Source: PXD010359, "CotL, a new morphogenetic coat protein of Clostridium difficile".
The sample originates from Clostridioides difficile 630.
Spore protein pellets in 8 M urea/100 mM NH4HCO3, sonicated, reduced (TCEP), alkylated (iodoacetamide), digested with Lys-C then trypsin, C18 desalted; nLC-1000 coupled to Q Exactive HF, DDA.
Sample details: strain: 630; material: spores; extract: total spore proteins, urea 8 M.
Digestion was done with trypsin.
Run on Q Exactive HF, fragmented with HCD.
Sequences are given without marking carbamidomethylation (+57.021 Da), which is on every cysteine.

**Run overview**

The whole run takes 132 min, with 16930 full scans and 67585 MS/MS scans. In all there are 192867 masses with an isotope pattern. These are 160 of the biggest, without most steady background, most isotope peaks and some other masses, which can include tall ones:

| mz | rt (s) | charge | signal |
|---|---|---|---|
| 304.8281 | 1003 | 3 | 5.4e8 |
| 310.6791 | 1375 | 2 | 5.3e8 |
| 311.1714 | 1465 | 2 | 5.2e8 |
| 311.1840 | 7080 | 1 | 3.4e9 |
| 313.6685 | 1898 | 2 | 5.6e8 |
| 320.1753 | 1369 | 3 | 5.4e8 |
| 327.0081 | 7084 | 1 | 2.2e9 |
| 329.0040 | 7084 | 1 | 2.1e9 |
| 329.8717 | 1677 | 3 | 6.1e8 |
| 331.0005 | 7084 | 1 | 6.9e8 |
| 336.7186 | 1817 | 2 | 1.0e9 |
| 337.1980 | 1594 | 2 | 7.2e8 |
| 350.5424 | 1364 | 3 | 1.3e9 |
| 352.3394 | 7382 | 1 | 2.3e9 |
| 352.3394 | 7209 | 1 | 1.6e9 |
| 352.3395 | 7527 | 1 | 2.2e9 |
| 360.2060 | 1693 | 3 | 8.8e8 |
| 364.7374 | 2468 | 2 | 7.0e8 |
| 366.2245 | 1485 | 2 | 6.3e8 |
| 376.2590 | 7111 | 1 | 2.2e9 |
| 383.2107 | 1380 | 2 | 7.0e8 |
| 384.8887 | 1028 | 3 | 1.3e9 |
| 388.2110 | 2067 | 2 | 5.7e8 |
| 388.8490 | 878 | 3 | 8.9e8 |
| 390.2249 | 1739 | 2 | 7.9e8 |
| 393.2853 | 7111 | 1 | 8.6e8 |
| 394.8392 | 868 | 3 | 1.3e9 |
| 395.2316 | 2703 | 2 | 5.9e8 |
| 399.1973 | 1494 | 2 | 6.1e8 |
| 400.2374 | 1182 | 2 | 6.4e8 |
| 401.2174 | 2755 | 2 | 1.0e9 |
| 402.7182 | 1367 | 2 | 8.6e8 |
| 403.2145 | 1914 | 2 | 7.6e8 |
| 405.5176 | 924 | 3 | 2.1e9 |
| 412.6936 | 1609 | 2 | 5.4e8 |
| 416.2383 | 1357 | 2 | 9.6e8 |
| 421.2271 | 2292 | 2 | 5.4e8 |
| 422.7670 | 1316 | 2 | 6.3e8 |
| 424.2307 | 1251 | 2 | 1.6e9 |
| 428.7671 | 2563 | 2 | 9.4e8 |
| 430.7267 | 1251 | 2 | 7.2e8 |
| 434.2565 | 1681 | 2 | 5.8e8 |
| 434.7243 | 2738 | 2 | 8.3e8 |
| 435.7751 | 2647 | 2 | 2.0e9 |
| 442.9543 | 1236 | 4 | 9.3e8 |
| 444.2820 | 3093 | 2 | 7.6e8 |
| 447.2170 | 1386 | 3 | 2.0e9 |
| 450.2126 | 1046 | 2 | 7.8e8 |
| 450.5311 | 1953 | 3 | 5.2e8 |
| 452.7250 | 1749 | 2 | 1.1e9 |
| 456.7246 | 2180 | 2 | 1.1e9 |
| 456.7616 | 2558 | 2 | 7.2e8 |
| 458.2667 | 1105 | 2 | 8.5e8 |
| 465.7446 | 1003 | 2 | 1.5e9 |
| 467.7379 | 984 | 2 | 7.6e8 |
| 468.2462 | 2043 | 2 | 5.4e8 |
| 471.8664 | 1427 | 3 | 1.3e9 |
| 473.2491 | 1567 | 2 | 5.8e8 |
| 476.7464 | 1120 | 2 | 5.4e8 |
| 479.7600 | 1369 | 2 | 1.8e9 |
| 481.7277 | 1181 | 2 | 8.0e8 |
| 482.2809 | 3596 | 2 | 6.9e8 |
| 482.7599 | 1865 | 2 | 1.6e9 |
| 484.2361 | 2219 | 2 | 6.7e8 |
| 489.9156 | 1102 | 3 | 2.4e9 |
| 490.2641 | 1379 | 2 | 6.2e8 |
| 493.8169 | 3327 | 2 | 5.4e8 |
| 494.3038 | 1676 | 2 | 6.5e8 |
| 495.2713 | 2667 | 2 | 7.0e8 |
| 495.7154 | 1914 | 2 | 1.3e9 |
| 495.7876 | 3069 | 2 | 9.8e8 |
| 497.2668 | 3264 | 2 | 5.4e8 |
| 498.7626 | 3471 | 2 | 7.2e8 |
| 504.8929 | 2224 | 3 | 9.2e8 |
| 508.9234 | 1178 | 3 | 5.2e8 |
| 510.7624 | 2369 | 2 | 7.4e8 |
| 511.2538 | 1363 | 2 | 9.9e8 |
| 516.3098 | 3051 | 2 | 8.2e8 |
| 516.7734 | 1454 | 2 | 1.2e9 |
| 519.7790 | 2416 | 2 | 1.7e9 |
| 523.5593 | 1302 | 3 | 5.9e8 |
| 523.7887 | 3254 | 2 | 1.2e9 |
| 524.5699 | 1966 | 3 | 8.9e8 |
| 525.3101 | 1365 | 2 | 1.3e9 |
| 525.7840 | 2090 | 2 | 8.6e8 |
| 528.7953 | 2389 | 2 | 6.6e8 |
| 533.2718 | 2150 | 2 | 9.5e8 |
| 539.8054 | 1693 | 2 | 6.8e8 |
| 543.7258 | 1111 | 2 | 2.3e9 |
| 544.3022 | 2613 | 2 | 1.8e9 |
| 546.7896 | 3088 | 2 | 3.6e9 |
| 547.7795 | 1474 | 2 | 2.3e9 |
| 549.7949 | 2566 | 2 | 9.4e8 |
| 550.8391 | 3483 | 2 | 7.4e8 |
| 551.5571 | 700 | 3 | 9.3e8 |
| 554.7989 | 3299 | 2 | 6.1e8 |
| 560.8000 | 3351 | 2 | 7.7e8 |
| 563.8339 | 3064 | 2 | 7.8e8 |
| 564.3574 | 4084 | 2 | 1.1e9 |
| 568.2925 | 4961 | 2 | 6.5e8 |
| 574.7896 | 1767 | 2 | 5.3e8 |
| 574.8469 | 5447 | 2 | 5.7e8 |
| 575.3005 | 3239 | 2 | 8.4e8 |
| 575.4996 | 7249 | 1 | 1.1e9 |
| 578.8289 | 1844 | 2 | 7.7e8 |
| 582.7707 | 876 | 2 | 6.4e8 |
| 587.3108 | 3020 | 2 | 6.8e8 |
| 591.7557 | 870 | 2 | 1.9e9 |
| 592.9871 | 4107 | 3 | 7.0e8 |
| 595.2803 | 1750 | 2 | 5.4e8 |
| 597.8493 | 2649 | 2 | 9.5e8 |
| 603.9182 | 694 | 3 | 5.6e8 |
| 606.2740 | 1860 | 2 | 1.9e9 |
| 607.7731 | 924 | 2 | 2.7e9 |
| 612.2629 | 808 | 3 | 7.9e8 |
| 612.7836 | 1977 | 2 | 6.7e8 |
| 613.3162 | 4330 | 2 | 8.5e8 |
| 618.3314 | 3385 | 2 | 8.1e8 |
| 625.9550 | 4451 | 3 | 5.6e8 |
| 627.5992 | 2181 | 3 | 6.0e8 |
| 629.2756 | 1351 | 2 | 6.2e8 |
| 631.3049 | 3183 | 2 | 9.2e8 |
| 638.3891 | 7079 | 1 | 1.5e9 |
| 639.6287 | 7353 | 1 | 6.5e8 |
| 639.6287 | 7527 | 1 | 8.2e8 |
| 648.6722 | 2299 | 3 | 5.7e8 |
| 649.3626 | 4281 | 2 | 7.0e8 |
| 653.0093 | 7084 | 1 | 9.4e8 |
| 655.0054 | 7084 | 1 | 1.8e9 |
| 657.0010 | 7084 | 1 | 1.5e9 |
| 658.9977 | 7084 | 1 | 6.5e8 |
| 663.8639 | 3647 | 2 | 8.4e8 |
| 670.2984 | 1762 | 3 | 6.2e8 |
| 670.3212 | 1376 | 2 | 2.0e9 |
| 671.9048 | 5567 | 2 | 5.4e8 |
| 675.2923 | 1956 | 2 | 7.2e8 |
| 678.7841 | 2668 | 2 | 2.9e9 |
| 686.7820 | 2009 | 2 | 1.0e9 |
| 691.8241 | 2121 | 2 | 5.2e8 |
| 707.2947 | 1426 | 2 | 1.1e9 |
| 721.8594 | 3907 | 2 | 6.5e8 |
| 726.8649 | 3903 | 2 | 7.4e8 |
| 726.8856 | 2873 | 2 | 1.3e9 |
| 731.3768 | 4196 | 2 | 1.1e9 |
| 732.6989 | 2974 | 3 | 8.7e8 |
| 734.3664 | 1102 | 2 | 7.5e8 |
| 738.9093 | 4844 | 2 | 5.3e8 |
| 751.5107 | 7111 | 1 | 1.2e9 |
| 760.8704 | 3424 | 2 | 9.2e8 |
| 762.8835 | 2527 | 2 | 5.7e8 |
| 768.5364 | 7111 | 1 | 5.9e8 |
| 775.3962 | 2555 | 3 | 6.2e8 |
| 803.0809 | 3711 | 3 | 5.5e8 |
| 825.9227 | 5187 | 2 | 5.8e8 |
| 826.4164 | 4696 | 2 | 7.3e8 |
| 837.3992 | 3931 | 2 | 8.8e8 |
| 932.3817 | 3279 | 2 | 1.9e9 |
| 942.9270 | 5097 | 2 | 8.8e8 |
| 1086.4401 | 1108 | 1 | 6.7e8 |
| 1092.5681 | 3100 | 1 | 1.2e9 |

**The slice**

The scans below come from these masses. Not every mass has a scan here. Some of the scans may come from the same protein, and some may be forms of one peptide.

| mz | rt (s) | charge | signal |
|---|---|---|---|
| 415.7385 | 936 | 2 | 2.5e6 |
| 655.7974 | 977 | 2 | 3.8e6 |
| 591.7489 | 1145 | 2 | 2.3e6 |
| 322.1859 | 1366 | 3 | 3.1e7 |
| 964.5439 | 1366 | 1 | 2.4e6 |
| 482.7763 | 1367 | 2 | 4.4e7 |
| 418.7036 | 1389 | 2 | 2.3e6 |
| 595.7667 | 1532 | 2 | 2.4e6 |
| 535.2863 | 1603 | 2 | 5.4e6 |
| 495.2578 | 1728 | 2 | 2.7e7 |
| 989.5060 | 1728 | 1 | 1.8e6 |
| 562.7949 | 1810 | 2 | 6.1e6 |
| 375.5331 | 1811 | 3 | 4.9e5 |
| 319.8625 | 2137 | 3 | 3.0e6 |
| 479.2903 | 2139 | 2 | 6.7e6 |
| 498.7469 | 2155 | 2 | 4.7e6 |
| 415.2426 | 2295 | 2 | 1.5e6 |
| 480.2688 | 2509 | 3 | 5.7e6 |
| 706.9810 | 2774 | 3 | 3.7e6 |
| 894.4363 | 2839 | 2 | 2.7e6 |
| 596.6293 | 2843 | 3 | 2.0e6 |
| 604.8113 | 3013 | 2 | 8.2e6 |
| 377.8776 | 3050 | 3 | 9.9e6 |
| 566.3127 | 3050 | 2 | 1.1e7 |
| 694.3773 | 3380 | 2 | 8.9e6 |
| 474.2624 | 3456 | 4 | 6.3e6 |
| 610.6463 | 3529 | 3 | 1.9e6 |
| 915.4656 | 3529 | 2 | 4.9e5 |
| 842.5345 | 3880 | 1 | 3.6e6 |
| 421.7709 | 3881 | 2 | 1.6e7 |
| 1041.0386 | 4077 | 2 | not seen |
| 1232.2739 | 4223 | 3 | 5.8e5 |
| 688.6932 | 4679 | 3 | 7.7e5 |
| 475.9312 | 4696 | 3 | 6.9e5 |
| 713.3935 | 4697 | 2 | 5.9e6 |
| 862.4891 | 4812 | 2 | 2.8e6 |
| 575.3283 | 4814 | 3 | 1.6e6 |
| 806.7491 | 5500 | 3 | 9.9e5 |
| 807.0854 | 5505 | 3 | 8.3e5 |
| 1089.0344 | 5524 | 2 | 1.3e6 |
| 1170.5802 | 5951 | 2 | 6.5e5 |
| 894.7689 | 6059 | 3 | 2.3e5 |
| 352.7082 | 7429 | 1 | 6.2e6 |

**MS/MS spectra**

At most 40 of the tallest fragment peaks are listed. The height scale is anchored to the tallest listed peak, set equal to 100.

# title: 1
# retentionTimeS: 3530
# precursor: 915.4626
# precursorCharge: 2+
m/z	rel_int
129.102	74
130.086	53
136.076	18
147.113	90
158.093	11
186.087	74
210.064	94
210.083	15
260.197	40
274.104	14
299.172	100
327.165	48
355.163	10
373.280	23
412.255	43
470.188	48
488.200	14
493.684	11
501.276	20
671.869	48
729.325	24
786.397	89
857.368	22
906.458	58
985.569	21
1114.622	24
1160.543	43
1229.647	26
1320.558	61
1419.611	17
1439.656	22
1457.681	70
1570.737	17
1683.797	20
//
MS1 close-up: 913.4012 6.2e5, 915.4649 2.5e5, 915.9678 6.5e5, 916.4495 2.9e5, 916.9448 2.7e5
Peptide candidates:
* ESGVDIDEGNRAVDLIK [99%]
Annotation: y1-H2O at 129.102 | y1-NH3 at 130.086 | y1 at 147.113 | y2 at 260.197 | b3 at 274.104 | b4-H2O at 355.163 | y3 at 373.280 | b5-H2O at 470.188 | b5 at 488.200 | y12++ at 671.869 | b14++ at 729.325 | p-H2O++ at 906.458 | y9 at 985.569 | y10 at 1114.622 | y11 at 1229.647 | b15 at 1570.737

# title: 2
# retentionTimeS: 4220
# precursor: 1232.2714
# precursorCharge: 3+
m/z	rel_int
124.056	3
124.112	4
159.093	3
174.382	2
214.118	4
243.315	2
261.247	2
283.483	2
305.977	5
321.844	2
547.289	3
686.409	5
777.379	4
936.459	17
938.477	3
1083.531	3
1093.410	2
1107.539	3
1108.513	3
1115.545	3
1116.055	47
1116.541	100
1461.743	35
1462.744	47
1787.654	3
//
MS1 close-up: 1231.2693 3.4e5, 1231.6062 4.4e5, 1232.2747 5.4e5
Peptide candidates: not identified

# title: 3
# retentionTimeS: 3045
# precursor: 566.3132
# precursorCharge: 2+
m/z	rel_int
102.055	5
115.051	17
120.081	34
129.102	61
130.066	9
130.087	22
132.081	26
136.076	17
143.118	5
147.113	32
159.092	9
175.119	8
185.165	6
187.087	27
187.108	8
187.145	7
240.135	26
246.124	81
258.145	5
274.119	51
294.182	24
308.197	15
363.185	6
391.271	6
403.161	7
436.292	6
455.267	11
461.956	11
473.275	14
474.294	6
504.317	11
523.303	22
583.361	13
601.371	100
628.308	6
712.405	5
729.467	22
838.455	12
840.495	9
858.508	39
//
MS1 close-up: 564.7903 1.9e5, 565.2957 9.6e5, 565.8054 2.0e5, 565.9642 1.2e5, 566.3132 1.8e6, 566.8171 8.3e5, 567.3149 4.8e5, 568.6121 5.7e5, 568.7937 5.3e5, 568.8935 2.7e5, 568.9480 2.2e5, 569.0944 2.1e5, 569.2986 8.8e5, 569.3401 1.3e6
Peptide candidates:
* SWEKPPIFK [99%]
Annotation: immonium E at 102.055 | immonium F at 120.081 | y1-H2O at 129.102 | y1-NH3 at 130.087 | y1 at 147.113 | immonium W at 159.092 | EK-H2O internal at 240.135 | a2 at 246.124 | EK internal at 258.145 | b2 at 274.119 | y2 at 294.182 | PPI internal at 308.197 | b6++ at 363.185 | b3 at 403.161 | KPPI internal at 436.292 | PPIF internal at 455.267 | y4 at 504.317 | y5 at 601.371 | b5 at 628.308 | y6 at 729.467 | y7-H2O at 840.495 | y7 at 858.508

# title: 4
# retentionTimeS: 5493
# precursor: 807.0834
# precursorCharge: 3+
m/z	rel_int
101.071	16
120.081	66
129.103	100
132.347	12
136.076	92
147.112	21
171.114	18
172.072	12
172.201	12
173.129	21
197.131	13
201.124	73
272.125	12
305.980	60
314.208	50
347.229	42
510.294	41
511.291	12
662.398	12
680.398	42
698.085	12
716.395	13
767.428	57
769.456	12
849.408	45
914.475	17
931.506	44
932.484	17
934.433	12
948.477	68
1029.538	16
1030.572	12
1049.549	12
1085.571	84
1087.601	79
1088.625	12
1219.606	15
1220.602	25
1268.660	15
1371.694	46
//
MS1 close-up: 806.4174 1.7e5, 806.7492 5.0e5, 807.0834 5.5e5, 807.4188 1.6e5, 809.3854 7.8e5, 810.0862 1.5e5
Peptide candidates:
* IKGTYDGNVVGDLGNFSGLYSLK as its M+2 isotope [90%]
Annotation: immonium F at 120.081 | y1-H2O at 129.103 | immonium Y at 136.076 | y1 at 147.112 | LG internal at 171.114 | GN internal at 172.072 | SL-CO internal at 173.129 | SL internal at 201.124 | VGD internal at 272.125 | y3 at 347.229 | y4 at 510.294 | y6 at 680.398 | y7 at 767.428 | b8 at 849.408 | b9 at 948.477 | b10-H2O at 1029.538 | y10 at 1085.571 | b12 at 1219.606 | b12 isotope at 1220.602 | b14-H2O at 1371.694

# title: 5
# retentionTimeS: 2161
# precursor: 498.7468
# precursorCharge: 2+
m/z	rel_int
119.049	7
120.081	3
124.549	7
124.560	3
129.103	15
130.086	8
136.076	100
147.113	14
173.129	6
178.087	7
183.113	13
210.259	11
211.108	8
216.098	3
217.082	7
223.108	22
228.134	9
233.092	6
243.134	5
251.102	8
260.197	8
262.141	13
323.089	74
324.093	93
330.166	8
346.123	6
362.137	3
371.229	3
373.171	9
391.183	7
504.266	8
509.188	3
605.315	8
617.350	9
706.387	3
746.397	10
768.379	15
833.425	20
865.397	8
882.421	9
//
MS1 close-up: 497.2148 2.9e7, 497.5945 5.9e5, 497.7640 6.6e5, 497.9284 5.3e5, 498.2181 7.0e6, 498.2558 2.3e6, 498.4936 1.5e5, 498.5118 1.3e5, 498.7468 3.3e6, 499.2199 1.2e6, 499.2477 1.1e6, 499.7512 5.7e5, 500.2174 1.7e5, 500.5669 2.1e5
Peptide candidates:
* YSELLEDK [99%]
Annotation: y1-H2O at 129.103 | y1-NH3 at 130.086 | immonium Y at 136.076 | y1 at 147.113 | SE internal at 217.082 | a2 at 223.108 | b2-H2O at 233.092 | EL internal at 243.134 | b2 at 251.102 | y2 at 262.141 | SEL internal at 330.166 | b3-H2O at 362.137 | y3-H2O at 373.171 | y3 at 391.183 | y4 at 504.266 | y5 at 617.350 | y6 at 746.397 | y7 at 833.425

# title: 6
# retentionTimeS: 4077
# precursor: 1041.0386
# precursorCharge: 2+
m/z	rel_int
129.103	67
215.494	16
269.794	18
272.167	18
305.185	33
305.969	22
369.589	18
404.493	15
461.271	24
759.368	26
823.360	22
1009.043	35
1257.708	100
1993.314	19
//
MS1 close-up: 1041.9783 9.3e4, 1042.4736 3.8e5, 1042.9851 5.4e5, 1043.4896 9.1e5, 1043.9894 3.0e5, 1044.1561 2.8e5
Peptide candidates:
* DFVGM(+15.99)KEPVLLASTDGVGTK as its M+1 isotope [60%]
Annotation: y1-H2O at 129.103 | y3 at 305.185 | y5 at 461.271 | b7-CH4SO at 759.368 | b7 at 823.360 | y13 at 1257.708

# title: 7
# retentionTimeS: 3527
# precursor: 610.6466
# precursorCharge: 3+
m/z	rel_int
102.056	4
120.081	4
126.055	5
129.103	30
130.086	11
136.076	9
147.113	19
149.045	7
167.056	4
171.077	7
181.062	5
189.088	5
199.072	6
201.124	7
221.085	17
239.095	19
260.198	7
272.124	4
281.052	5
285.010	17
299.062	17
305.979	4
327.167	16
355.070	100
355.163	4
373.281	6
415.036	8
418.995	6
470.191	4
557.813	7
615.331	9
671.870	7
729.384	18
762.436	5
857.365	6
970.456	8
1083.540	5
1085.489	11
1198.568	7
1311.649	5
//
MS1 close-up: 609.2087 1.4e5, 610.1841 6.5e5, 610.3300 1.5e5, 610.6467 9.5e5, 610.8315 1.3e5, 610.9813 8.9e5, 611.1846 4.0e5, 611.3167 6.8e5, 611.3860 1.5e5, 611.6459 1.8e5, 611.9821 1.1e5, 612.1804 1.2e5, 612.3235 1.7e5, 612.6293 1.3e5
Same neutral mass as scan 1, at another charge and at about the same time. Recurring here: scan 1's y1, y2, y3 and y12++.
Peptide candidates:
* ESGVDIDEGNRAVDLIK [90%]
Annotation: a1 at 102.056 | y1-H2O at 129.103 | y1-NH3 at 130.086 | y1 at 147.113 | a2 at 189.088 | b2-H2O at 199.072 | y2 at 260.198 | GVD internal at 272.124 | b4-H2O at 355.163 | y3 at 373.281 | b5-H2O at 470.191 | y10++ at 557.813 | y11++ at 615.331 | y12++ at 671.870 | y13++ at 729.384

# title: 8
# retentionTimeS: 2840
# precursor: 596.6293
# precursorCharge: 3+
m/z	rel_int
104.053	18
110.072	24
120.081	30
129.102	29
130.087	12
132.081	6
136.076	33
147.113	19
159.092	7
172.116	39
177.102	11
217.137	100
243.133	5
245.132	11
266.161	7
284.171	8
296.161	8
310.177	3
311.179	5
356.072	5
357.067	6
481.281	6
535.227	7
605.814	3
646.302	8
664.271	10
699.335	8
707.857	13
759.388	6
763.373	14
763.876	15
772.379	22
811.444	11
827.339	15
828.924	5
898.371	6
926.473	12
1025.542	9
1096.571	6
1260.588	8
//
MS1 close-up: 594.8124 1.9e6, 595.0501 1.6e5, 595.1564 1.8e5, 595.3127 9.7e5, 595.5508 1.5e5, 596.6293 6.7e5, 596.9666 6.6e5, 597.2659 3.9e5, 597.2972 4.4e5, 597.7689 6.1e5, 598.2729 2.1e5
Peptide candidates:
* MIEGFNAVDERELHK [99%]
Annotation: immonium M at 104.053 | immonium H at 110.072 | immonium F at 120.081 | y1-H2O at 129.102 | y1-NH3 at 130.087 | y1 at 147.113 | a2 at 217.137 | IE internal at 243.133 | b2 at 245.132 | y2-H2O at 266.161 | y2 at 284.171 | y10++ at 605.814 | y12-NH3++ at 699.335 | y12++ at 707.857 | y13-H2O++ at 763.373 | y13-NH3++ at 763.876 | y13++ at 772.379 | y6 at 811.444 | y14++ at 828.924 | y7 at 926.473 | y8 at 1025.542 | y9 at 1096.571

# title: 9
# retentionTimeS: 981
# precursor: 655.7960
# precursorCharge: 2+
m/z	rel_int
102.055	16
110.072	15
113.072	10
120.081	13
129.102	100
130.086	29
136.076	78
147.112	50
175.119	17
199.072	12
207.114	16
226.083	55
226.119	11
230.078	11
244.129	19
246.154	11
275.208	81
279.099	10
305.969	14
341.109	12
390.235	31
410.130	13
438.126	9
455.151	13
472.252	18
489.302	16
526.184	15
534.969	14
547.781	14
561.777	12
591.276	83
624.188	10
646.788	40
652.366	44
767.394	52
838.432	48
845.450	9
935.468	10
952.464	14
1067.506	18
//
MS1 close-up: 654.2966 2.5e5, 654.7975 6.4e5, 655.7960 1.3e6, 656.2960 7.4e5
Peptide candidates:
* ENDNADYVDKK [99%]
Annotation: a1 at 102.055 | y1-H2O at 129.102 | y1-NH3 at 130.086 | immonium Y at 136.076 | y1 at 147.112 | b2-H2O at 226.083 | ND internal at 230.078 | DK internal at 244.129 | y2 at 275.208 | DY internal at 279.099 | b3-H2O at 341.109 | y3 at 390.235 | b4-H2O at 455.151 | y4 at 489.302 | b5-H2O at 526.184 | y10++ at 591.276 | p-H2O++ at 646.788 | y5 at 652.366 | y6 at 767.394 | y7 at 838.432 | y8 at 952.464 | y9 at 1067.506

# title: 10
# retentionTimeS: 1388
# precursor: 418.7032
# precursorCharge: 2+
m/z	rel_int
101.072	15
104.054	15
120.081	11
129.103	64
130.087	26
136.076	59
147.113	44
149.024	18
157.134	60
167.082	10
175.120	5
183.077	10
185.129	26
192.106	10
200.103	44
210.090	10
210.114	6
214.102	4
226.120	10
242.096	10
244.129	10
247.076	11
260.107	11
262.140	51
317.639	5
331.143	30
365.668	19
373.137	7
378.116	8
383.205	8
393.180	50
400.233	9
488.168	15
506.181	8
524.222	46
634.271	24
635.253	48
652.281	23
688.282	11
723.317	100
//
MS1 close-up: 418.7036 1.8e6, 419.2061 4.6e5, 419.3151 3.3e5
Peptide candidates:
* IAQMMDK [99%]
Annotation: immonium Q at 101.072 | immonium M at 104.054 | y1-H2O at 129.103 | y1-NH3 at 130.087 | y1 at 147.113 | a2 at 157.134 | b2 at 185.129 | AQ internal at 200.103 | y2-H2O at 244.129 | MD internal at 247.076 | QM internal at 260.107 | y2 at 262.140 | y5-H2O++ at 317.639 | AQM internal at 331.143 | MMD internal at 378.116 | y3 at 393.180 | y4 at 524.222 | y5-H2O at 634.271 | y5-NH3 at 635.253 | y5 at 652.281 | y6 at 723.317

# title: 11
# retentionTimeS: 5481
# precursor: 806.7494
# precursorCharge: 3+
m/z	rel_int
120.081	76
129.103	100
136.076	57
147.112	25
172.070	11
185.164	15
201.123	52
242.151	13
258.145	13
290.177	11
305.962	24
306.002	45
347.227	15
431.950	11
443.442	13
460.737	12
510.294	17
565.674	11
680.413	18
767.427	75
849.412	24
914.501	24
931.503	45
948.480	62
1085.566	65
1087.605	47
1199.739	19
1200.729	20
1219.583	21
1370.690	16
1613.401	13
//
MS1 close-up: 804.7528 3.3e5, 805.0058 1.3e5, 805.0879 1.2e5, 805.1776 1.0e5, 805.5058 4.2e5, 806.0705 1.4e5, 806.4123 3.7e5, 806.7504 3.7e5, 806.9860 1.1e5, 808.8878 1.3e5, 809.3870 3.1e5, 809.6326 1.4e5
Peptide candidates:
* IKGTYDGNVVGDLGNFSGLYSLK as its M+1 isotope [90%]
Annotation: immonium F at 120.081 | y1-H2O at 129.103 | immonium Y at 136.076 | y1 at 147.112 | GN internal at 172.070 | SL internal at 201.123 | SGL internal at 258.145 | y3 at 347.227 | y4 at 510.294 | y7 at 767.427 | b8 at 849.412 | y8 at 914.501 | b9 at 948.480 | y10 at 1085.566 | b12 at 1219.583 | y13 at 1370.690

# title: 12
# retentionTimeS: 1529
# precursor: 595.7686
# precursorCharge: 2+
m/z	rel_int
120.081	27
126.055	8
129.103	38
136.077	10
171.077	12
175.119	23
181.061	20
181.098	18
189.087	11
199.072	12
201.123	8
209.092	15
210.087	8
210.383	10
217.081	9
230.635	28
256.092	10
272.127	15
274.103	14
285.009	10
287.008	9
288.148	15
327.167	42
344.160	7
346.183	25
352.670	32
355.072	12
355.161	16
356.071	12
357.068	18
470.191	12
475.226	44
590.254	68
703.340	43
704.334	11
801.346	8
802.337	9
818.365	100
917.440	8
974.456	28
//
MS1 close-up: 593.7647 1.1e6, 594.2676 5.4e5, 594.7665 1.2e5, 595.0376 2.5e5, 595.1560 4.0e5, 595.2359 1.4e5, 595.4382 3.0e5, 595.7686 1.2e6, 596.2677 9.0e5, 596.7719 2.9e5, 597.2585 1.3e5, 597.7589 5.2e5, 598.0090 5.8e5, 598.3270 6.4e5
Relative to scan 1, this peptide measures about 639.39 Da lighter. The peaks in common include that scan's b3. Shifted by that mass: scan 1's y9 to 346.183 (y3 here), y10 to 475.226 (y4 here), y11 to 590.254 (y5 here).
Peptide candidates:
* ESGVDIDEGNR [99%]
Annotation: y1 at 175.119 | a2 at 189.087 | b2-H2O at 199.072 | b2 at 217.081 | b3-H2O at 256.092 | b3 at 274.103 | y3 at 346.183 | b4-H2O at 355.161 | b5-H2O at 470.191 | y4 at 475.226 | y5 at 590.254 | y6 at 703.340 | y7-NH3 at 801.346 | y7 at 818.365 | y8 at 917.440 | y9 at 974.456

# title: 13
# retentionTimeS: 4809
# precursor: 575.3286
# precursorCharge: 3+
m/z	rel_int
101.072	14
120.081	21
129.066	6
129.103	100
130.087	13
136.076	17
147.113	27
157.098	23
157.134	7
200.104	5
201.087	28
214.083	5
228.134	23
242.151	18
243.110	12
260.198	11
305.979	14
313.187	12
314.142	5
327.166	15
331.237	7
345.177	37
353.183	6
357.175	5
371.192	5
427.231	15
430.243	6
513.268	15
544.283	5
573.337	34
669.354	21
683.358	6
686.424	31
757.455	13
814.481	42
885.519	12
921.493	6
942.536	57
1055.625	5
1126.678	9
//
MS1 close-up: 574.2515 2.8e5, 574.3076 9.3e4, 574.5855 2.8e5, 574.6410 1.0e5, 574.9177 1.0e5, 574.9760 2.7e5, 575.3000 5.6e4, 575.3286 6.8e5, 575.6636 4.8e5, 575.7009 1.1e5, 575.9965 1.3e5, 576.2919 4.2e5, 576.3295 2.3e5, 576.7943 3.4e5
Peptide candidates:
* GVAEIQAIGAGALNQAIK [99%]
Annotation: immonium Q at 101.072 | GA internal at 129.066 | a2 at 129.103 | y1-NH3 at 130.087 | y1 at 147.113 | b2 at 157.098 | QA internal at 200.104 | AE internal at 201.087 | b3 at 228.134 | IQ internal at 242.151 | NQ internal at 243.110 | y2 at 260.198 | IQA internal at 313.187 | y3 at 331.237 | EIQ-H2O internal at 353.183 | b4 at 357.175 | EIQ internal at 371.192 | ALNQ internal at 427.231 | y5 at 573.337 | b7 at 669.354 | y6 at 686.424 | y7 at 757.455 | y8 at 814.481 | y9 at 885.519 | y10 at 942.536 | y11 at 1055.625 | y12 at 1126.678

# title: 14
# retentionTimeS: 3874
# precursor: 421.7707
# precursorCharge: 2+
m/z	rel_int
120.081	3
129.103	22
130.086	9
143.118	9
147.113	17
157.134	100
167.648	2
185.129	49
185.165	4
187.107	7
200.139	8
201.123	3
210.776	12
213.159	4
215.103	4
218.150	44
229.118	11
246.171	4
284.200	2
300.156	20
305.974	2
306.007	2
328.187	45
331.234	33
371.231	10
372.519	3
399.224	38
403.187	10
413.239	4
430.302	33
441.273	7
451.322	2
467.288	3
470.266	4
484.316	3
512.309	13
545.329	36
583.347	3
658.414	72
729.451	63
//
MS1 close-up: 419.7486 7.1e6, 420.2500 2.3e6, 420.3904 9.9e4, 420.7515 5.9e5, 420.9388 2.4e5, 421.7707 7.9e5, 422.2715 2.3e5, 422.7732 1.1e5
Peptide candidates:
* LALDVLAK [99%]
Annotation: y1-H2O at 129.103 | y1-NH3 at 130.086 | y1 at 147.113 | a2 at 157.134 | b2 at 185.129 | VL-CO internal at 185.165 | DV-CO internal at 187.107 | y2-H2O at 200.139 | y2-NH3 at 201.123 | VL internal at 213.159 | DV internal at 215.103 | y2 at 218.150 | LD internal at 229.118 | ALD internal at 300.156 | LDV internal at 328.187 | y3 at 331.234 | ALDV internal at 399.224 | b4 at 413.239 | y4 at 430.302 | LDVL internal at 441.273 | a5 at 484.316 | b5 at 512.309 | y5 at 545.329 | y6 at 658.414 | y7 at 729.451

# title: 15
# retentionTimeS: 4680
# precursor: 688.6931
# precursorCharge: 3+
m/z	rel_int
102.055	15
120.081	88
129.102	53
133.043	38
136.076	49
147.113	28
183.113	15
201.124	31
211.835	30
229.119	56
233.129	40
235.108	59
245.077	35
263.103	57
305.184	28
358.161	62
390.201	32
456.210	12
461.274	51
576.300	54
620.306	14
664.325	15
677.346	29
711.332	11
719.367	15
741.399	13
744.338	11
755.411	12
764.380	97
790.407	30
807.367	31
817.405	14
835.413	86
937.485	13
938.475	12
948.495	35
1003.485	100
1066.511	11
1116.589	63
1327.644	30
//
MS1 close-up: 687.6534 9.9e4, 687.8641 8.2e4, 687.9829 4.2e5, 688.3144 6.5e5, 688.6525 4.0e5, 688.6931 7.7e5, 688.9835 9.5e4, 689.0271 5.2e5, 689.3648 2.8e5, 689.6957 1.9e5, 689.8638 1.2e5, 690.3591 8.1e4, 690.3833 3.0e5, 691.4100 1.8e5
Peptide candidates:
* DFVGMKEPVLLASTDGVGTK [99%]
Annotation: immonium E at 102.055 | immonium F at 120.081 | y1-H2O at 129.102 | y1 at 147.113 | a2 at 235.108 | b2 at 263.103 | y3 at 305.184 | y5 at 461.274 | y6 at 576.300 | y7 at 677.346 | y8 at 764.380 | b7 at 807.367 | y9-H2O at 817.405 | y9 at 835.413 | y10 at 948.495 | b9 at 1003.485 | b10 at 1116.589

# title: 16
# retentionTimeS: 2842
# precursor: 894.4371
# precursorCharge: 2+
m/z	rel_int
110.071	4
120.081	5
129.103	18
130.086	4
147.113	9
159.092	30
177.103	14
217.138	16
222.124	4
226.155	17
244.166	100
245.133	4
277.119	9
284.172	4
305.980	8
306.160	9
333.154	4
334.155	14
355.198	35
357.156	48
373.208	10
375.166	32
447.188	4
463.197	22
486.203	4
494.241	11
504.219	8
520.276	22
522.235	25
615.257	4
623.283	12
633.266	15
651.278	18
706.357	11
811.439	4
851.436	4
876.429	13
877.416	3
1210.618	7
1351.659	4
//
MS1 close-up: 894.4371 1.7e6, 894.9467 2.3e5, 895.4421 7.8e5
The same neutral mass as scan 8, at another charge and at about the same time. Recurring here: that scan's b2, y1, y2 and y6.
Peptide candidates:
* MIEGFNAVDERELHK [90%]
Annotation: immonium H at 110.071 | immonium F at 120.081 | y1-H2O at 129.103 | y1-NH3 at 130.086 | y1 at 147.113 | a2 at 217.138 | b2 at 245.133 | y2 at 284.172 | b11-NH3++ at 623.283 | y6 at 811.439 | y10 at 1210.618

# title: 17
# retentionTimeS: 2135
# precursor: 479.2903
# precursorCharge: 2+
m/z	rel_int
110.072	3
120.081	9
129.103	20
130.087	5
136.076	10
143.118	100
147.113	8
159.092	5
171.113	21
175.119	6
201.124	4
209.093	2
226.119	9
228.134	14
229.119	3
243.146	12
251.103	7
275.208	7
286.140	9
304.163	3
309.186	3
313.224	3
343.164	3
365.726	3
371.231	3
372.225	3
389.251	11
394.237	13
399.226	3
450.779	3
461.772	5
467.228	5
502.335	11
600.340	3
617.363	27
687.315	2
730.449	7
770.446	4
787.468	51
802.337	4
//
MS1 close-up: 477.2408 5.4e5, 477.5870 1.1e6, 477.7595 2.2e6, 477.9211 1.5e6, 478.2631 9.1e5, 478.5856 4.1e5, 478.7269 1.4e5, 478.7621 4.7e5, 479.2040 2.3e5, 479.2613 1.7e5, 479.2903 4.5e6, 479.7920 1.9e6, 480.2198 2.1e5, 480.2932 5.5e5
Peptide candidates:
* GLGLDINKK [99%]
Annotation: y1-H2O at 129.103 | y1-NH3 at 130.087 | a2 at 143.118 | y1 at 147.113 | b2 at 171.113 | LD-CO internal at 201.124 | b3 at 228.134 | LD internal at 229.119 | NK internal at 243.146 | y2 at 275.208 | GLD internal at 286.140 | y5++ at 309.186 | DIN internal at 343.164 | y6++ at 365.726 | y3-NH3 at 372.225 | y3 at 389.251 | y7++ at 394.237 | LGLD internal at 399.226 | y8++ at 450.779 | y4 at 502.335 | y5-NH3 at 600.340 | y5 at 617.363 | y6 at 730.449 | y7-NH3 at 770.446 | y7 at 787.468

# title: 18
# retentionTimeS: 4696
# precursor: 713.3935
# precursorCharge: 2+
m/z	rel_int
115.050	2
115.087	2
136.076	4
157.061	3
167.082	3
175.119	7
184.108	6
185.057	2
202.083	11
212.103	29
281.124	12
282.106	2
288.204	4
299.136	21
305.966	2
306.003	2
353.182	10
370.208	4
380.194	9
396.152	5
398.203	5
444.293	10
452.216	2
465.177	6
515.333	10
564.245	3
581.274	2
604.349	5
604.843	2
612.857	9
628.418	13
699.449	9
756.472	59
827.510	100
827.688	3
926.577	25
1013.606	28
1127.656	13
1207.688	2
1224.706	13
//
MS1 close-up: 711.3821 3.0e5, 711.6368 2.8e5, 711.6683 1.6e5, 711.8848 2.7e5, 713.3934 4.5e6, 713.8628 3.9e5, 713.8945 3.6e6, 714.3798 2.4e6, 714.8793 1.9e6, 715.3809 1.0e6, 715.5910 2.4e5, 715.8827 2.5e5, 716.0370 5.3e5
Peptide candidates:
* SNPNSVAGALAGVLR [99%]
Annotation: y1 at 175.119 | NP-CO internal at 184.108 | b2-NH3 at 185.057 | b2 at 202.083 | NP internal at 212.103 | b3-H2O at 281.124 | b3-NH3 at 282.106 | y2 at 288.204 | b3 at 299.136 | b4-NH3 at 396.152 | PNSV internal at 398.203 | y4 at 444.293 | y5 at 515.333 | b6-H2O at 581.274 | y13-NH3++ at 604.349 | y13++ at 612.857 | y6 at 628.418 | y7 at 699.449 | y8 at 756.472 | y9 at 827.510 | y10 at 926.577 | y11 at 1013.606 | y12 at 1127.656 | y13-NH3 at 1207.688 | y13 at 1224.706

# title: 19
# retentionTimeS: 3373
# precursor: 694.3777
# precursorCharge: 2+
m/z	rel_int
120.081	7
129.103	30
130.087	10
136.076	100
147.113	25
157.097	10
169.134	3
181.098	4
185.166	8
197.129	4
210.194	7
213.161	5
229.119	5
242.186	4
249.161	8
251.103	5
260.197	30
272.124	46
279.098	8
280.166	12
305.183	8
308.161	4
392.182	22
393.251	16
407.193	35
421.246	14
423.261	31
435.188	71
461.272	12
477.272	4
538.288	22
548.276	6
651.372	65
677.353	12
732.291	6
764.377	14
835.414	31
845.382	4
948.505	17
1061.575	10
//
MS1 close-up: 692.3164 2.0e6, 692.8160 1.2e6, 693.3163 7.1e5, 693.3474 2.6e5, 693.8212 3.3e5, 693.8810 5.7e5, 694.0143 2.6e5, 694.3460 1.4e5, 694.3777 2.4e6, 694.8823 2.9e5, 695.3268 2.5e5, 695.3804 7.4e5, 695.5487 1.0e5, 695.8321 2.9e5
Peptide candidates:
* EPVLLASTDGVGTK as its M+1 isotope [98%]
Annotation: y1-H2O at 129.103 | y1-NH3 at 130.087 | y1 at 147.113 | DGV internal at 272.124 | y3 at 305.183 | b3-H2O at 308.161 | b4-H2O at 421.246 | y5 at 461.272 | y7 at 677.353 | y8 at 764.377 | y9 at 835.414 | y10 at 948.505 | y11 at 1061.575

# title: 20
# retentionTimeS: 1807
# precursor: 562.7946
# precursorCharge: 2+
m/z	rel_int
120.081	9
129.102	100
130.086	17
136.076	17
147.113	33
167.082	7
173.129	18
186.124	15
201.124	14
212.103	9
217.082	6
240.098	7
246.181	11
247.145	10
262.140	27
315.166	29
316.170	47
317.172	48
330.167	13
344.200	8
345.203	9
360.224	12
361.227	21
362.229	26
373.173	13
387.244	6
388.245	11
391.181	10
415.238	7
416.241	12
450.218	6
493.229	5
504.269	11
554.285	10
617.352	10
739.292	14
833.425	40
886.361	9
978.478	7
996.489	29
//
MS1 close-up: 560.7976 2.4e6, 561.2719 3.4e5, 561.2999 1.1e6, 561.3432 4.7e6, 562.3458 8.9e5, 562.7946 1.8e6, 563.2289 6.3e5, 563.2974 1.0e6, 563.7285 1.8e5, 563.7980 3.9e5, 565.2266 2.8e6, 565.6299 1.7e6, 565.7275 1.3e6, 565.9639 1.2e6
Compared with scan 5, this peptide measures about 128.10 Da heavier. Shared peaks include that scan's y1, y2, y3, y4, y5 and y7.
Peptide candidates:
* KYSELLEDK [99%]
Annotation: y1-H2O at 129.102 | y1-NH3 at 130.086 | immonium Y at 136.076 | y1 at 147.113 | y2 at 262.140 | SEL internal at 330.167 | y3-H2O at 373.173 | y3 at 391.181 | YSEL internal at 493.229 | y4 at 504.269 | p-NH3++ at 554.285 | y5 at 617.352 | y7 at 833.425 | b8 at 978.478 | y8 at 996.489

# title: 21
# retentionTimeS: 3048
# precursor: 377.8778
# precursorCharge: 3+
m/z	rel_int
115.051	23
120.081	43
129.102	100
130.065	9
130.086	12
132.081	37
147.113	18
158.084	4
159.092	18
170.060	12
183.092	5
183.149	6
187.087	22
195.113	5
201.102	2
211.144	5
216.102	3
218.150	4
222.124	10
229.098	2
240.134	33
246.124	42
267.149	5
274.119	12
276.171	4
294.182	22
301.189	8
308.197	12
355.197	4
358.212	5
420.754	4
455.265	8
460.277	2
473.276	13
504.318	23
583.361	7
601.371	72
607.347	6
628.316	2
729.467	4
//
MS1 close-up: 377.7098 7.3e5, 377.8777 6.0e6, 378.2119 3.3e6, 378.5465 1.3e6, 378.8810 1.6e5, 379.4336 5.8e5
Same neutral mass as scan 3, in a different charge state and at about the same time. Shared peaks include that scan's b2, y1, y2, y4, y5 and y6.
Peptide candidates:
* SWEKPPIFK [90%]
* WSEKPPIFK [10%]
These differ by one swap of neighbours.
Annotation for the first candidate: immonium F at 120.081 | y1-H2O at 129.102 | y1-NH3 at 130.086 | y1 at 147.113 | immonium W at 159.092 | PI-CO internal at 183.149 | PP internal at 195.113 | PI internal at 211.144 | a2 at 246.124 | b2 at 274.119 | y2-H2O at 276.171 | y2 at 294.182 | y5++ at 301.189 | PPI internal at 308.197 | EKP internal at 355.197 | PIF internal at 358.212 | y7-H2O++ at 420.754 | PPIF internal at 455.265 | y4 at 504.318 | y5 at 601.371 | y6 at 729.467

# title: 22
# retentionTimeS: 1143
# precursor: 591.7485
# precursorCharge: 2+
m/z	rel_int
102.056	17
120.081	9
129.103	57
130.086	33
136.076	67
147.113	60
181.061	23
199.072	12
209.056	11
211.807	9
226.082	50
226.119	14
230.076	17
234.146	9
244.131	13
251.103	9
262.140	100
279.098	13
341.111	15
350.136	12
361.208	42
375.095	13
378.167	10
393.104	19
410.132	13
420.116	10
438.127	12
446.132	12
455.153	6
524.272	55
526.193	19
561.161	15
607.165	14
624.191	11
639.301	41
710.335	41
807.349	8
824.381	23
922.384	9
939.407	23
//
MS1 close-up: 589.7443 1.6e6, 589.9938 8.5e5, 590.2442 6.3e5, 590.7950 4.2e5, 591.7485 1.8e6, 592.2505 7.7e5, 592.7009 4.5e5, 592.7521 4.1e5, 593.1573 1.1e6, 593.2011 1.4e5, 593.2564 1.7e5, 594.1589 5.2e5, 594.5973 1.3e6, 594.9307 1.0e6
Against scan 9, the neutral mass is about 128.10 Da lighter. The peaks in common include scan 9's y1. Moved by the same mass: scan 9's y3 to 262.140 (y2 here), y4 to 361.208 (y3 here), y5 to 524.272 (y4 here), y6 to 639.301 (y5 here), y7 to 710.335 (y6 here).
Peptide candidates:
* ENDNADYVDK [99%]
Annotation: a1 at 102.056 | y1-H2O at 129.103 | y1-NH3 at 130.086 | immonium Y at 136.076 | y1 at 147.113 | b2-H2O at 226.082 | ND internal at 230.076 | y2-H2O at 244.131 | DY-CO internal at 251.103 | y2 at 262.140 | DY internal at 279.098 | b3-H2O at 341.111 | ADY internal at 350.136 | y3 at 361.208 | DYV internal at 378.167 | b4-H2O at 455.153 | y4 at 524.272 | b5-H2O at 526.193 | y5 at 639.301 | y6 at 710.335 | y7-NH3 at 807.349 | y7 at 824.381 | y8-NH3 at 922.384 | y8 at 939.407

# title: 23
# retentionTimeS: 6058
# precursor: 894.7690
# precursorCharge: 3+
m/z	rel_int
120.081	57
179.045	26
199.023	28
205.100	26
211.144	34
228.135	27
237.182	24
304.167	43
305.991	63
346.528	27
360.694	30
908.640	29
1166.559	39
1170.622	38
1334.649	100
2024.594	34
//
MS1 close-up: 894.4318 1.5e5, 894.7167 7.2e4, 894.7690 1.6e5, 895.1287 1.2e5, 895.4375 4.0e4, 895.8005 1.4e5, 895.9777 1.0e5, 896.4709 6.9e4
Peptide candidates:
* GFVAPSGMDLVCIPAFTDIEIEGDK as its M+1 isotope [60%]
Annotation: immonium F at 120.081 | b2 at 205.100 | IP internal at 211.144 | b3 at 304.167 | y10 at 1166.559 | y12 at 1334.649

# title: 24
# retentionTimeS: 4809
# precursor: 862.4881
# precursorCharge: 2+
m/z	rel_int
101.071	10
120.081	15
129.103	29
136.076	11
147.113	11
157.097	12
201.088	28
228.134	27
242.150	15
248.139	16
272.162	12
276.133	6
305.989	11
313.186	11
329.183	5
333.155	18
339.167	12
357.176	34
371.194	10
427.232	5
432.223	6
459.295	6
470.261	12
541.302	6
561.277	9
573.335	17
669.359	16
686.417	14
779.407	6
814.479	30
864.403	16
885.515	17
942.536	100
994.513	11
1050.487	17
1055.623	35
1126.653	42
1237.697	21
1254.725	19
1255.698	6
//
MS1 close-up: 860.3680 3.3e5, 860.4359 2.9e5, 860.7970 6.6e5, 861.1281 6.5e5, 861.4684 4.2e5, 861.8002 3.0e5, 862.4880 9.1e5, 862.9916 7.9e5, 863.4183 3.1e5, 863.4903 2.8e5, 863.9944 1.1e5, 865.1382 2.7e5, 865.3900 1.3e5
Same neutral mass as scan 13, in a different charge state and at about the same time. Shared peaks include scan 13's y1, y5, y6, y8, y9, y10, y11 and y12.
Peptide candidates:
* GVAEIQAIGAGALNQAIK [99%]
Annotation: immonium Q at 101.071 | a2 at 129.103 | y1 at 147.113 | b2 at 157.097 | AE internal at 201.088 | b3 at 228.134 | IQ internal at 242.150 | IQA internal at 313.186 | a4 at 329.183 | b4-H2O at 339.167 | b4 at 357.176 | EIQ internal at 371.194 | ALNQ internal at 427.232 | y4 at 459.295 | b5 at 470.261 | y5 at 573.335 | b7 at 669.359 | y6 at 686.417 | y8 at 814.479 | y9 at 885.515 | y10 at 942.536 | y11 at 1055.623 | y12 at 1126.653 | y13-NH3 at 1237.697 | y13 at 1254.725

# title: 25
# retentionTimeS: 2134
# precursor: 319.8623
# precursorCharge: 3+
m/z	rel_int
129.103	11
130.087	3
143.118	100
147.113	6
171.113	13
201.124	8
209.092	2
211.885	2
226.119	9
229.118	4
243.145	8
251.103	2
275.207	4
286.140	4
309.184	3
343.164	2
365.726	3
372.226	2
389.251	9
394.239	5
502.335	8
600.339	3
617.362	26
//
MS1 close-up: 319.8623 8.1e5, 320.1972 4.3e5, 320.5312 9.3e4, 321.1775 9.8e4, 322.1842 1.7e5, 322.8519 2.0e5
Same neutral mass as scan 17, in a different charge state and at about the same time. The peaks in common include scan 17's y1, y2, y3, y4, y5, y5++, y6++ and y7++.
Peptide candidates:
* GLGLDINKK [99%]
Annotation: y1-H2O at 129.103 | y1-NH3 at 130.087 | a2 at 143.118 | y1 at 147.113 | b2 at 171.113 | LD-CO internal at 201.124 | LD internal at 229.118 | NK internal at 243.145 | y2 at 275.207 | GLD internal at 286.140 | y5++ at 309.184 | DIN internal at 343.164 | y6++ at 365.726 | y3-NH3 at 372.226 | y3 at 389.251 | y7++ at 394.239 | y4 at 502.335 | y5-NH3 at 600.339 | y5 at 617.362

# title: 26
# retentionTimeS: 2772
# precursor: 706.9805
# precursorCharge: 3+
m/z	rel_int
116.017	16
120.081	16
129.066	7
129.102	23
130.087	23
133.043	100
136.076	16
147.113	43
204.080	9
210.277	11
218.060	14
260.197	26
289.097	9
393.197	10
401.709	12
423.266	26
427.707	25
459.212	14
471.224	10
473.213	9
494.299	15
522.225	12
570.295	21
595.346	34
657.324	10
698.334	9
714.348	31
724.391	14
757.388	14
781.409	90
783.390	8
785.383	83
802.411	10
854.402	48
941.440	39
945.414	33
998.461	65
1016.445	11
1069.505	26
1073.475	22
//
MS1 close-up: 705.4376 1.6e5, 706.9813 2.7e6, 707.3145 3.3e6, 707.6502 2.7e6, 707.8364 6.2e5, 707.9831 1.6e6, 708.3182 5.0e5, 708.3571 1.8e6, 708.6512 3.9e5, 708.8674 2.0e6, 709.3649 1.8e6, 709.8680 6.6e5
Peptide candidates: no confident match

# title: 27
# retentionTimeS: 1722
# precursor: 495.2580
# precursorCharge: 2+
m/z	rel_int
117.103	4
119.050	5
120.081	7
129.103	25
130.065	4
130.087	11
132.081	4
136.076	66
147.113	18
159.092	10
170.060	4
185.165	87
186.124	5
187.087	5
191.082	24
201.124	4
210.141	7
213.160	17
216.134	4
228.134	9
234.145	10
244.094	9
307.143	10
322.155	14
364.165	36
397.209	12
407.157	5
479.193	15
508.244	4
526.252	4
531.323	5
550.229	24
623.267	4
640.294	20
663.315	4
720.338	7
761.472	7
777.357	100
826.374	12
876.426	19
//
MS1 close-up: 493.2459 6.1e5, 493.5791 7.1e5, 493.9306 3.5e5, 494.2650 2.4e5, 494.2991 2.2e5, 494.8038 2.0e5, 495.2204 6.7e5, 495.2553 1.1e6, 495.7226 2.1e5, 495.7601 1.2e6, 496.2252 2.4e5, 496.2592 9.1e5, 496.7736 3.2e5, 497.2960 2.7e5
Peptide candidates:
* IVGGIADGCK [99%]
Annotation: y1-H2O at 129.103 | y1-NH3 at 130.087 | y1 at 147.113 | a2 at 185.165 | b2 at 213.160 | GGI internal at 228.134 | ADG internal at 244.094 | y2 at 307.143 | y3 at 364.165 | y4 at 479.193 | y5 at 550.229 | y6 at 663.315 | y7 at 720.338 | y8 at 777.357 | y9 at 876.426

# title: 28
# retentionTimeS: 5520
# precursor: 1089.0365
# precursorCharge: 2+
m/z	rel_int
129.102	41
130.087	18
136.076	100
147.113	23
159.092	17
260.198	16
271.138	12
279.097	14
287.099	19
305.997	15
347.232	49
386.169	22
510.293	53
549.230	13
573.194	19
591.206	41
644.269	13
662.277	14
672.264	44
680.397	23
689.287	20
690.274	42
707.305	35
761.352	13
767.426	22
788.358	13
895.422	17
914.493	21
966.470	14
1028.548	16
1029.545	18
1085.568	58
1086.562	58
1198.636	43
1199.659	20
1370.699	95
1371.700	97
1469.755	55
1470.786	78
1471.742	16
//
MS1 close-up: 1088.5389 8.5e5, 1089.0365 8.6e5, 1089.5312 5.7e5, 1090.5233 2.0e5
Peptide candidates:
* GTYDGNVVGDLGNFSGLYSLK as its M+1 isotope [99%]
Annotation: y1-H2O at 129.102 | y1-NH3 at 130.087 | immonium Y at 136.076 | y1 at 147.113 | y2 at 260.198 | YD internal at 279.097 | DGN internal at 287.099 | y3 at 347.232 | DGNV internal at 386.169 | y4 at 510.293 | b6-NH3 at 591.206 | y6 at 680.397 | b7-H2O at 689.287 | b7-NH3 at 690.274 | b7 at 707.305 | y7 at 767.426 | b8-H2O at 788.358 | y8 at 914.493 | y9 at 1028.548 | y9 isotope at 1029.545 | y10 at 1085.568 | y11 at 1198.636 | y13 at 1370.699 | y13 isotope at 1371.700 | y14 at 1469.755

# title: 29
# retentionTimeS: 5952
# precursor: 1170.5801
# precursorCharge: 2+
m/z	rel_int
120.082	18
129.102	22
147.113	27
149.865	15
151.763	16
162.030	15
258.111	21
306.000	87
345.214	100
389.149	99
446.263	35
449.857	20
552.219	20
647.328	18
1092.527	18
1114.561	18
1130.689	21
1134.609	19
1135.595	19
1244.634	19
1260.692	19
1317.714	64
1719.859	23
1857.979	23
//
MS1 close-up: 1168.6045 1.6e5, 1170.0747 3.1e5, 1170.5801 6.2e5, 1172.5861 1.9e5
Peptide candidates:
* MEQYVEELGMTVGEALLTPTK as its M+1 isotope [90%]
Annotation: y1-H2O at 129.102 | y1 at 147.113 | EQ internal at 258.111 | y3 at 345.214 | b3 at 389.149 | y4 at 446.263 | b4 at 552.219 | y12 at 1260.692 | y13 at 1317.714

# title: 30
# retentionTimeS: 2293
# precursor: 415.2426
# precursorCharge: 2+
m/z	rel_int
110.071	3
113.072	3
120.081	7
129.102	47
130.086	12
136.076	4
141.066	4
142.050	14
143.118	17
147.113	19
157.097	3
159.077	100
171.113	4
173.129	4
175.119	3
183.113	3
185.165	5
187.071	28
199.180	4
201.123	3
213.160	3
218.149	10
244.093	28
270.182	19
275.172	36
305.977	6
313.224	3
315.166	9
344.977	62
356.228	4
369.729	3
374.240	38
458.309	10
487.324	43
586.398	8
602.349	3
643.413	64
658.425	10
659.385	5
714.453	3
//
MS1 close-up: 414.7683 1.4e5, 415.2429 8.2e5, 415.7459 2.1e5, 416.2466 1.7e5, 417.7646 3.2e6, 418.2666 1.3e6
Against scan 25, this peptide measures about 128.09 Da lighter. Shared peaks include scan 25's b2 and y1. Moved by the same mass: scan 25's y4 to 374.240 (y3 here).
Peptide candidates:
* GLGLDINK [50%]
Annotation: y1-H2O at 129.102 | y1-NH3 at 130.086 | a2 at 143.118 | y1 at 147.113 | b2 at 171.113 | y3-H2O at 356.228 | y3 at 374.240 | y5 at 602.349

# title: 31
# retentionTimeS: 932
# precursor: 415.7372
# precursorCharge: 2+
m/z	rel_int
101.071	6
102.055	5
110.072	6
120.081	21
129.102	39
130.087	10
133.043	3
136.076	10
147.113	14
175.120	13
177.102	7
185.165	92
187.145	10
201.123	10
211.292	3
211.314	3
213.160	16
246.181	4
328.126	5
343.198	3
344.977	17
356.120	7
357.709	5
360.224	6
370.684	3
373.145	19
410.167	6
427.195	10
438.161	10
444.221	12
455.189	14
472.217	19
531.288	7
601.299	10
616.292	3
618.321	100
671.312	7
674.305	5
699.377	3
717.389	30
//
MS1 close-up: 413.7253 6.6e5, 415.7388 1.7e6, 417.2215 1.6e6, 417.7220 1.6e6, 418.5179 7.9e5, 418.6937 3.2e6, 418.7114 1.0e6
Peptide candidates:
* IVSGNNVK [90%]
Annotation: y1-H2O at 129.102 | y1-NH3 at 130.087 | y1 at 147.113 | a2 at 185.165 | b2 at 213.160 | y2 at 246.181 | y3-NH3 at 343.198 | y3 at 360.224 | SGNN internal at 373.145 | y5 at 531.288 | y6-NH3 at 601.299 | y6 at 618.321 | y7-H2O at 699.377 | y7 at 717.389

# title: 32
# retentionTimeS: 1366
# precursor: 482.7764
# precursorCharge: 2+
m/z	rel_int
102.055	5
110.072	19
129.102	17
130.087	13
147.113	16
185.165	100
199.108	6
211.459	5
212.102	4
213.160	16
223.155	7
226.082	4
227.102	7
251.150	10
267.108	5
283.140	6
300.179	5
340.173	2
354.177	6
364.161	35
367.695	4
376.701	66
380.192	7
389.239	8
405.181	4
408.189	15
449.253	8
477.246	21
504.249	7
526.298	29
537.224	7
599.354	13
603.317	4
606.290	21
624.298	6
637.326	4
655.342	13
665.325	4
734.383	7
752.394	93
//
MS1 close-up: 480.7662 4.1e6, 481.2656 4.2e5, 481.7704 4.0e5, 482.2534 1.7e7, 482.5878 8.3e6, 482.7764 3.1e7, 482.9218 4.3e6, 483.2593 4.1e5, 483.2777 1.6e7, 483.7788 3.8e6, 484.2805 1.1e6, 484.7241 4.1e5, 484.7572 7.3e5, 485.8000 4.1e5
Peptide candidates:
* LVPEHIEK [99%]
Annotation: immonium E at 102.055 | immonium H at 110.072 | y1-H2O at 129.102 | y1-NH3 at 130.087 | y1 at 147.113 | a2 at 185.165 | PE-CO internal at 199.108 | b2 at 213.160 | HI-CO internal at 223.155 | PE internal at 227.102 | HI internal at 251.150 | EH internal at 267.108 | PEH internal at 364.161 | y6-H2O++ at 367.695 | y6++ at 376.701 | EHI internal at 380.192 | y3 at 389.239 | PEHI internal at 477.246 | y4 at 526.298 | PEHIE internal at 606.290 | y5-H2O at 637.326 | y5 at 655.342 | y6-H2O at 734.383 | y6 at 752.394
Probable co-eluting peptide: M(+15.99)KEVVENPNAAVK (3+, m/z 482.25): b3 at 405.181 | b4 at 504.249 | y6 at 599.354 | b5 at 603.317

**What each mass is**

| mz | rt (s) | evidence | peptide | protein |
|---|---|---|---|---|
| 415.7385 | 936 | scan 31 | IVSGNNVK | purG |
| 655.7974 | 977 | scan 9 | ENDNADYVDKK | purG |
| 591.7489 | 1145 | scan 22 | ENDNADYVDK | purG |
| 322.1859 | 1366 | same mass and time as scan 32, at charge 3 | LVPEHIEK | purG |
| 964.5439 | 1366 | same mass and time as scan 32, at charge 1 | LVPEHIEK | purG |
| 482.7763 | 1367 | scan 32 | LVPEHIEK | purG |
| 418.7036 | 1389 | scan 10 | IAQMMDK | purG |
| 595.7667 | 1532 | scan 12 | ESGVDIDEGNR | purG |
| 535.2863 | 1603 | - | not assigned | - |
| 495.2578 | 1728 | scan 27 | IVGGIADGCK | purG |
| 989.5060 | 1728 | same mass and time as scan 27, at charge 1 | IVGGIADGCK | purG |
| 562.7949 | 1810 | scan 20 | KYSELLEDK | purG |
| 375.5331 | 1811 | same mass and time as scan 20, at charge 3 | KYSELLEDK | purG |
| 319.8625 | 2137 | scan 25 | GLGLDINKK | purG |
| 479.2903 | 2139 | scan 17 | GLGLDINKK | purG |
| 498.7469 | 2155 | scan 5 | YSELLEDK | purG |
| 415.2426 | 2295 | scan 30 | GLGLDINK (uncertain) | purG, if the peptide is right |
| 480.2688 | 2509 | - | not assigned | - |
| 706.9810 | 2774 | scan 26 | not assigned | - |
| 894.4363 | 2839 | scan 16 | MIEGFNAVDERELHK | purG |
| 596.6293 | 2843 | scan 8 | MIEGFNAVDERELHK | purG |
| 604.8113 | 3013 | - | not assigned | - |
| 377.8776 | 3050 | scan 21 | SWEKPPIFK | purG |
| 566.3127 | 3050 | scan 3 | SWEKPPIFK | purG |
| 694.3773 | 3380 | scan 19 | EPVLLASTDGVGTK as its M+1 isotope | purG |
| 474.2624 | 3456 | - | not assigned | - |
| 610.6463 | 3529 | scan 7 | ESGVDIDEGNRAVDLIK | purG |
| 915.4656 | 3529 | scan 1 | ESGVDIDEGNRAVDLIK | purG |
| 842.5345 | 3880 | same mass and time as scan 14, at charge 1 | LALDVLAK | purG |
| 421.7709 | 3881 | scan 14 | LALDVLAK | purG |
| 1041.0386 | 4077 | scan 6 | DFVGM(+15.99)KEPVLLASTDGVGTK as its M+1 isotope (uncertain) | purG, if the peptide is right |
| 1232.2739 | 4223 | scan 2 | not assigned | - |
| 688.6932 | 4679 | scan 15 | DFVGMKEPVLLASTDGVGTK | purG |
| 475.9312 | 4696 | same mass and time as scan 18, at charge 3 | SNPNSVAGALAGVLR | spoVS |
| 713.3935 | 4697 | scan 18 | SNPNSVAGALAGVLR | spoVS |
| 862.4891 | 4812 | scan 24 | GVAEIQAIGAGALNQAIK | spoVS |
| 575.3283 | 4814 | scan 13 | GVAEIQAIGAGALNQAIK | spoVS |
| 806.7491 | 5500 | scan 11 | IKGTYDGNVVGDLGNFSGLYSLK as its M+1 isotope | purG |
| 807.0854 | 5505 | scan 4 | IKGTYDGNVVGDLGNFSGLYSLK as its M+2 isotope | purG |
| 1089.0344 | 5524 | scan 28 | GTYDGNVVGDLGNFSGLYSLK as its M+1 isotope | purG |
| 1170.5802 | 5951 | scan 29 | MEQYVEELGMTVGEALLTPTK as its M+1 isotope | purG |
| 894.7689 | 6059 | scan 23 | GFVAPSGMDLVCIPAFTDIEIEGDK as its M+1 isotope (uncertain) | spoVS, if the peptide is right |
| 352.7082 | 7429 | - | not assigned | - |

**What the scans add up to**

- Scans 1, 3, 4, 5, 7, 8, 9, 10, 11, 12, 14, 15, 16, 17, 19, 20, 21, 22, 25, 27, 28, 29, 31 and 32: 19 peptides of Phosphoribosylformylglycinamidine cyclo-ligase (purG, Q18CW2). These scans cover residues 6-22, 25-67, 70-76, 111-128, 166-173, 206-226, 231-238, 263-295 and 323-341 of its 358 residues. Scans 6 and 30 may belong here too.
- Scans 13, 18 and 24: 2 peptides of Stage V sporulation protein S (spoVS, Q187P4). These scans cover residues 10-24 and 27-44 of its 86 residues. Scan 23 may belong here too.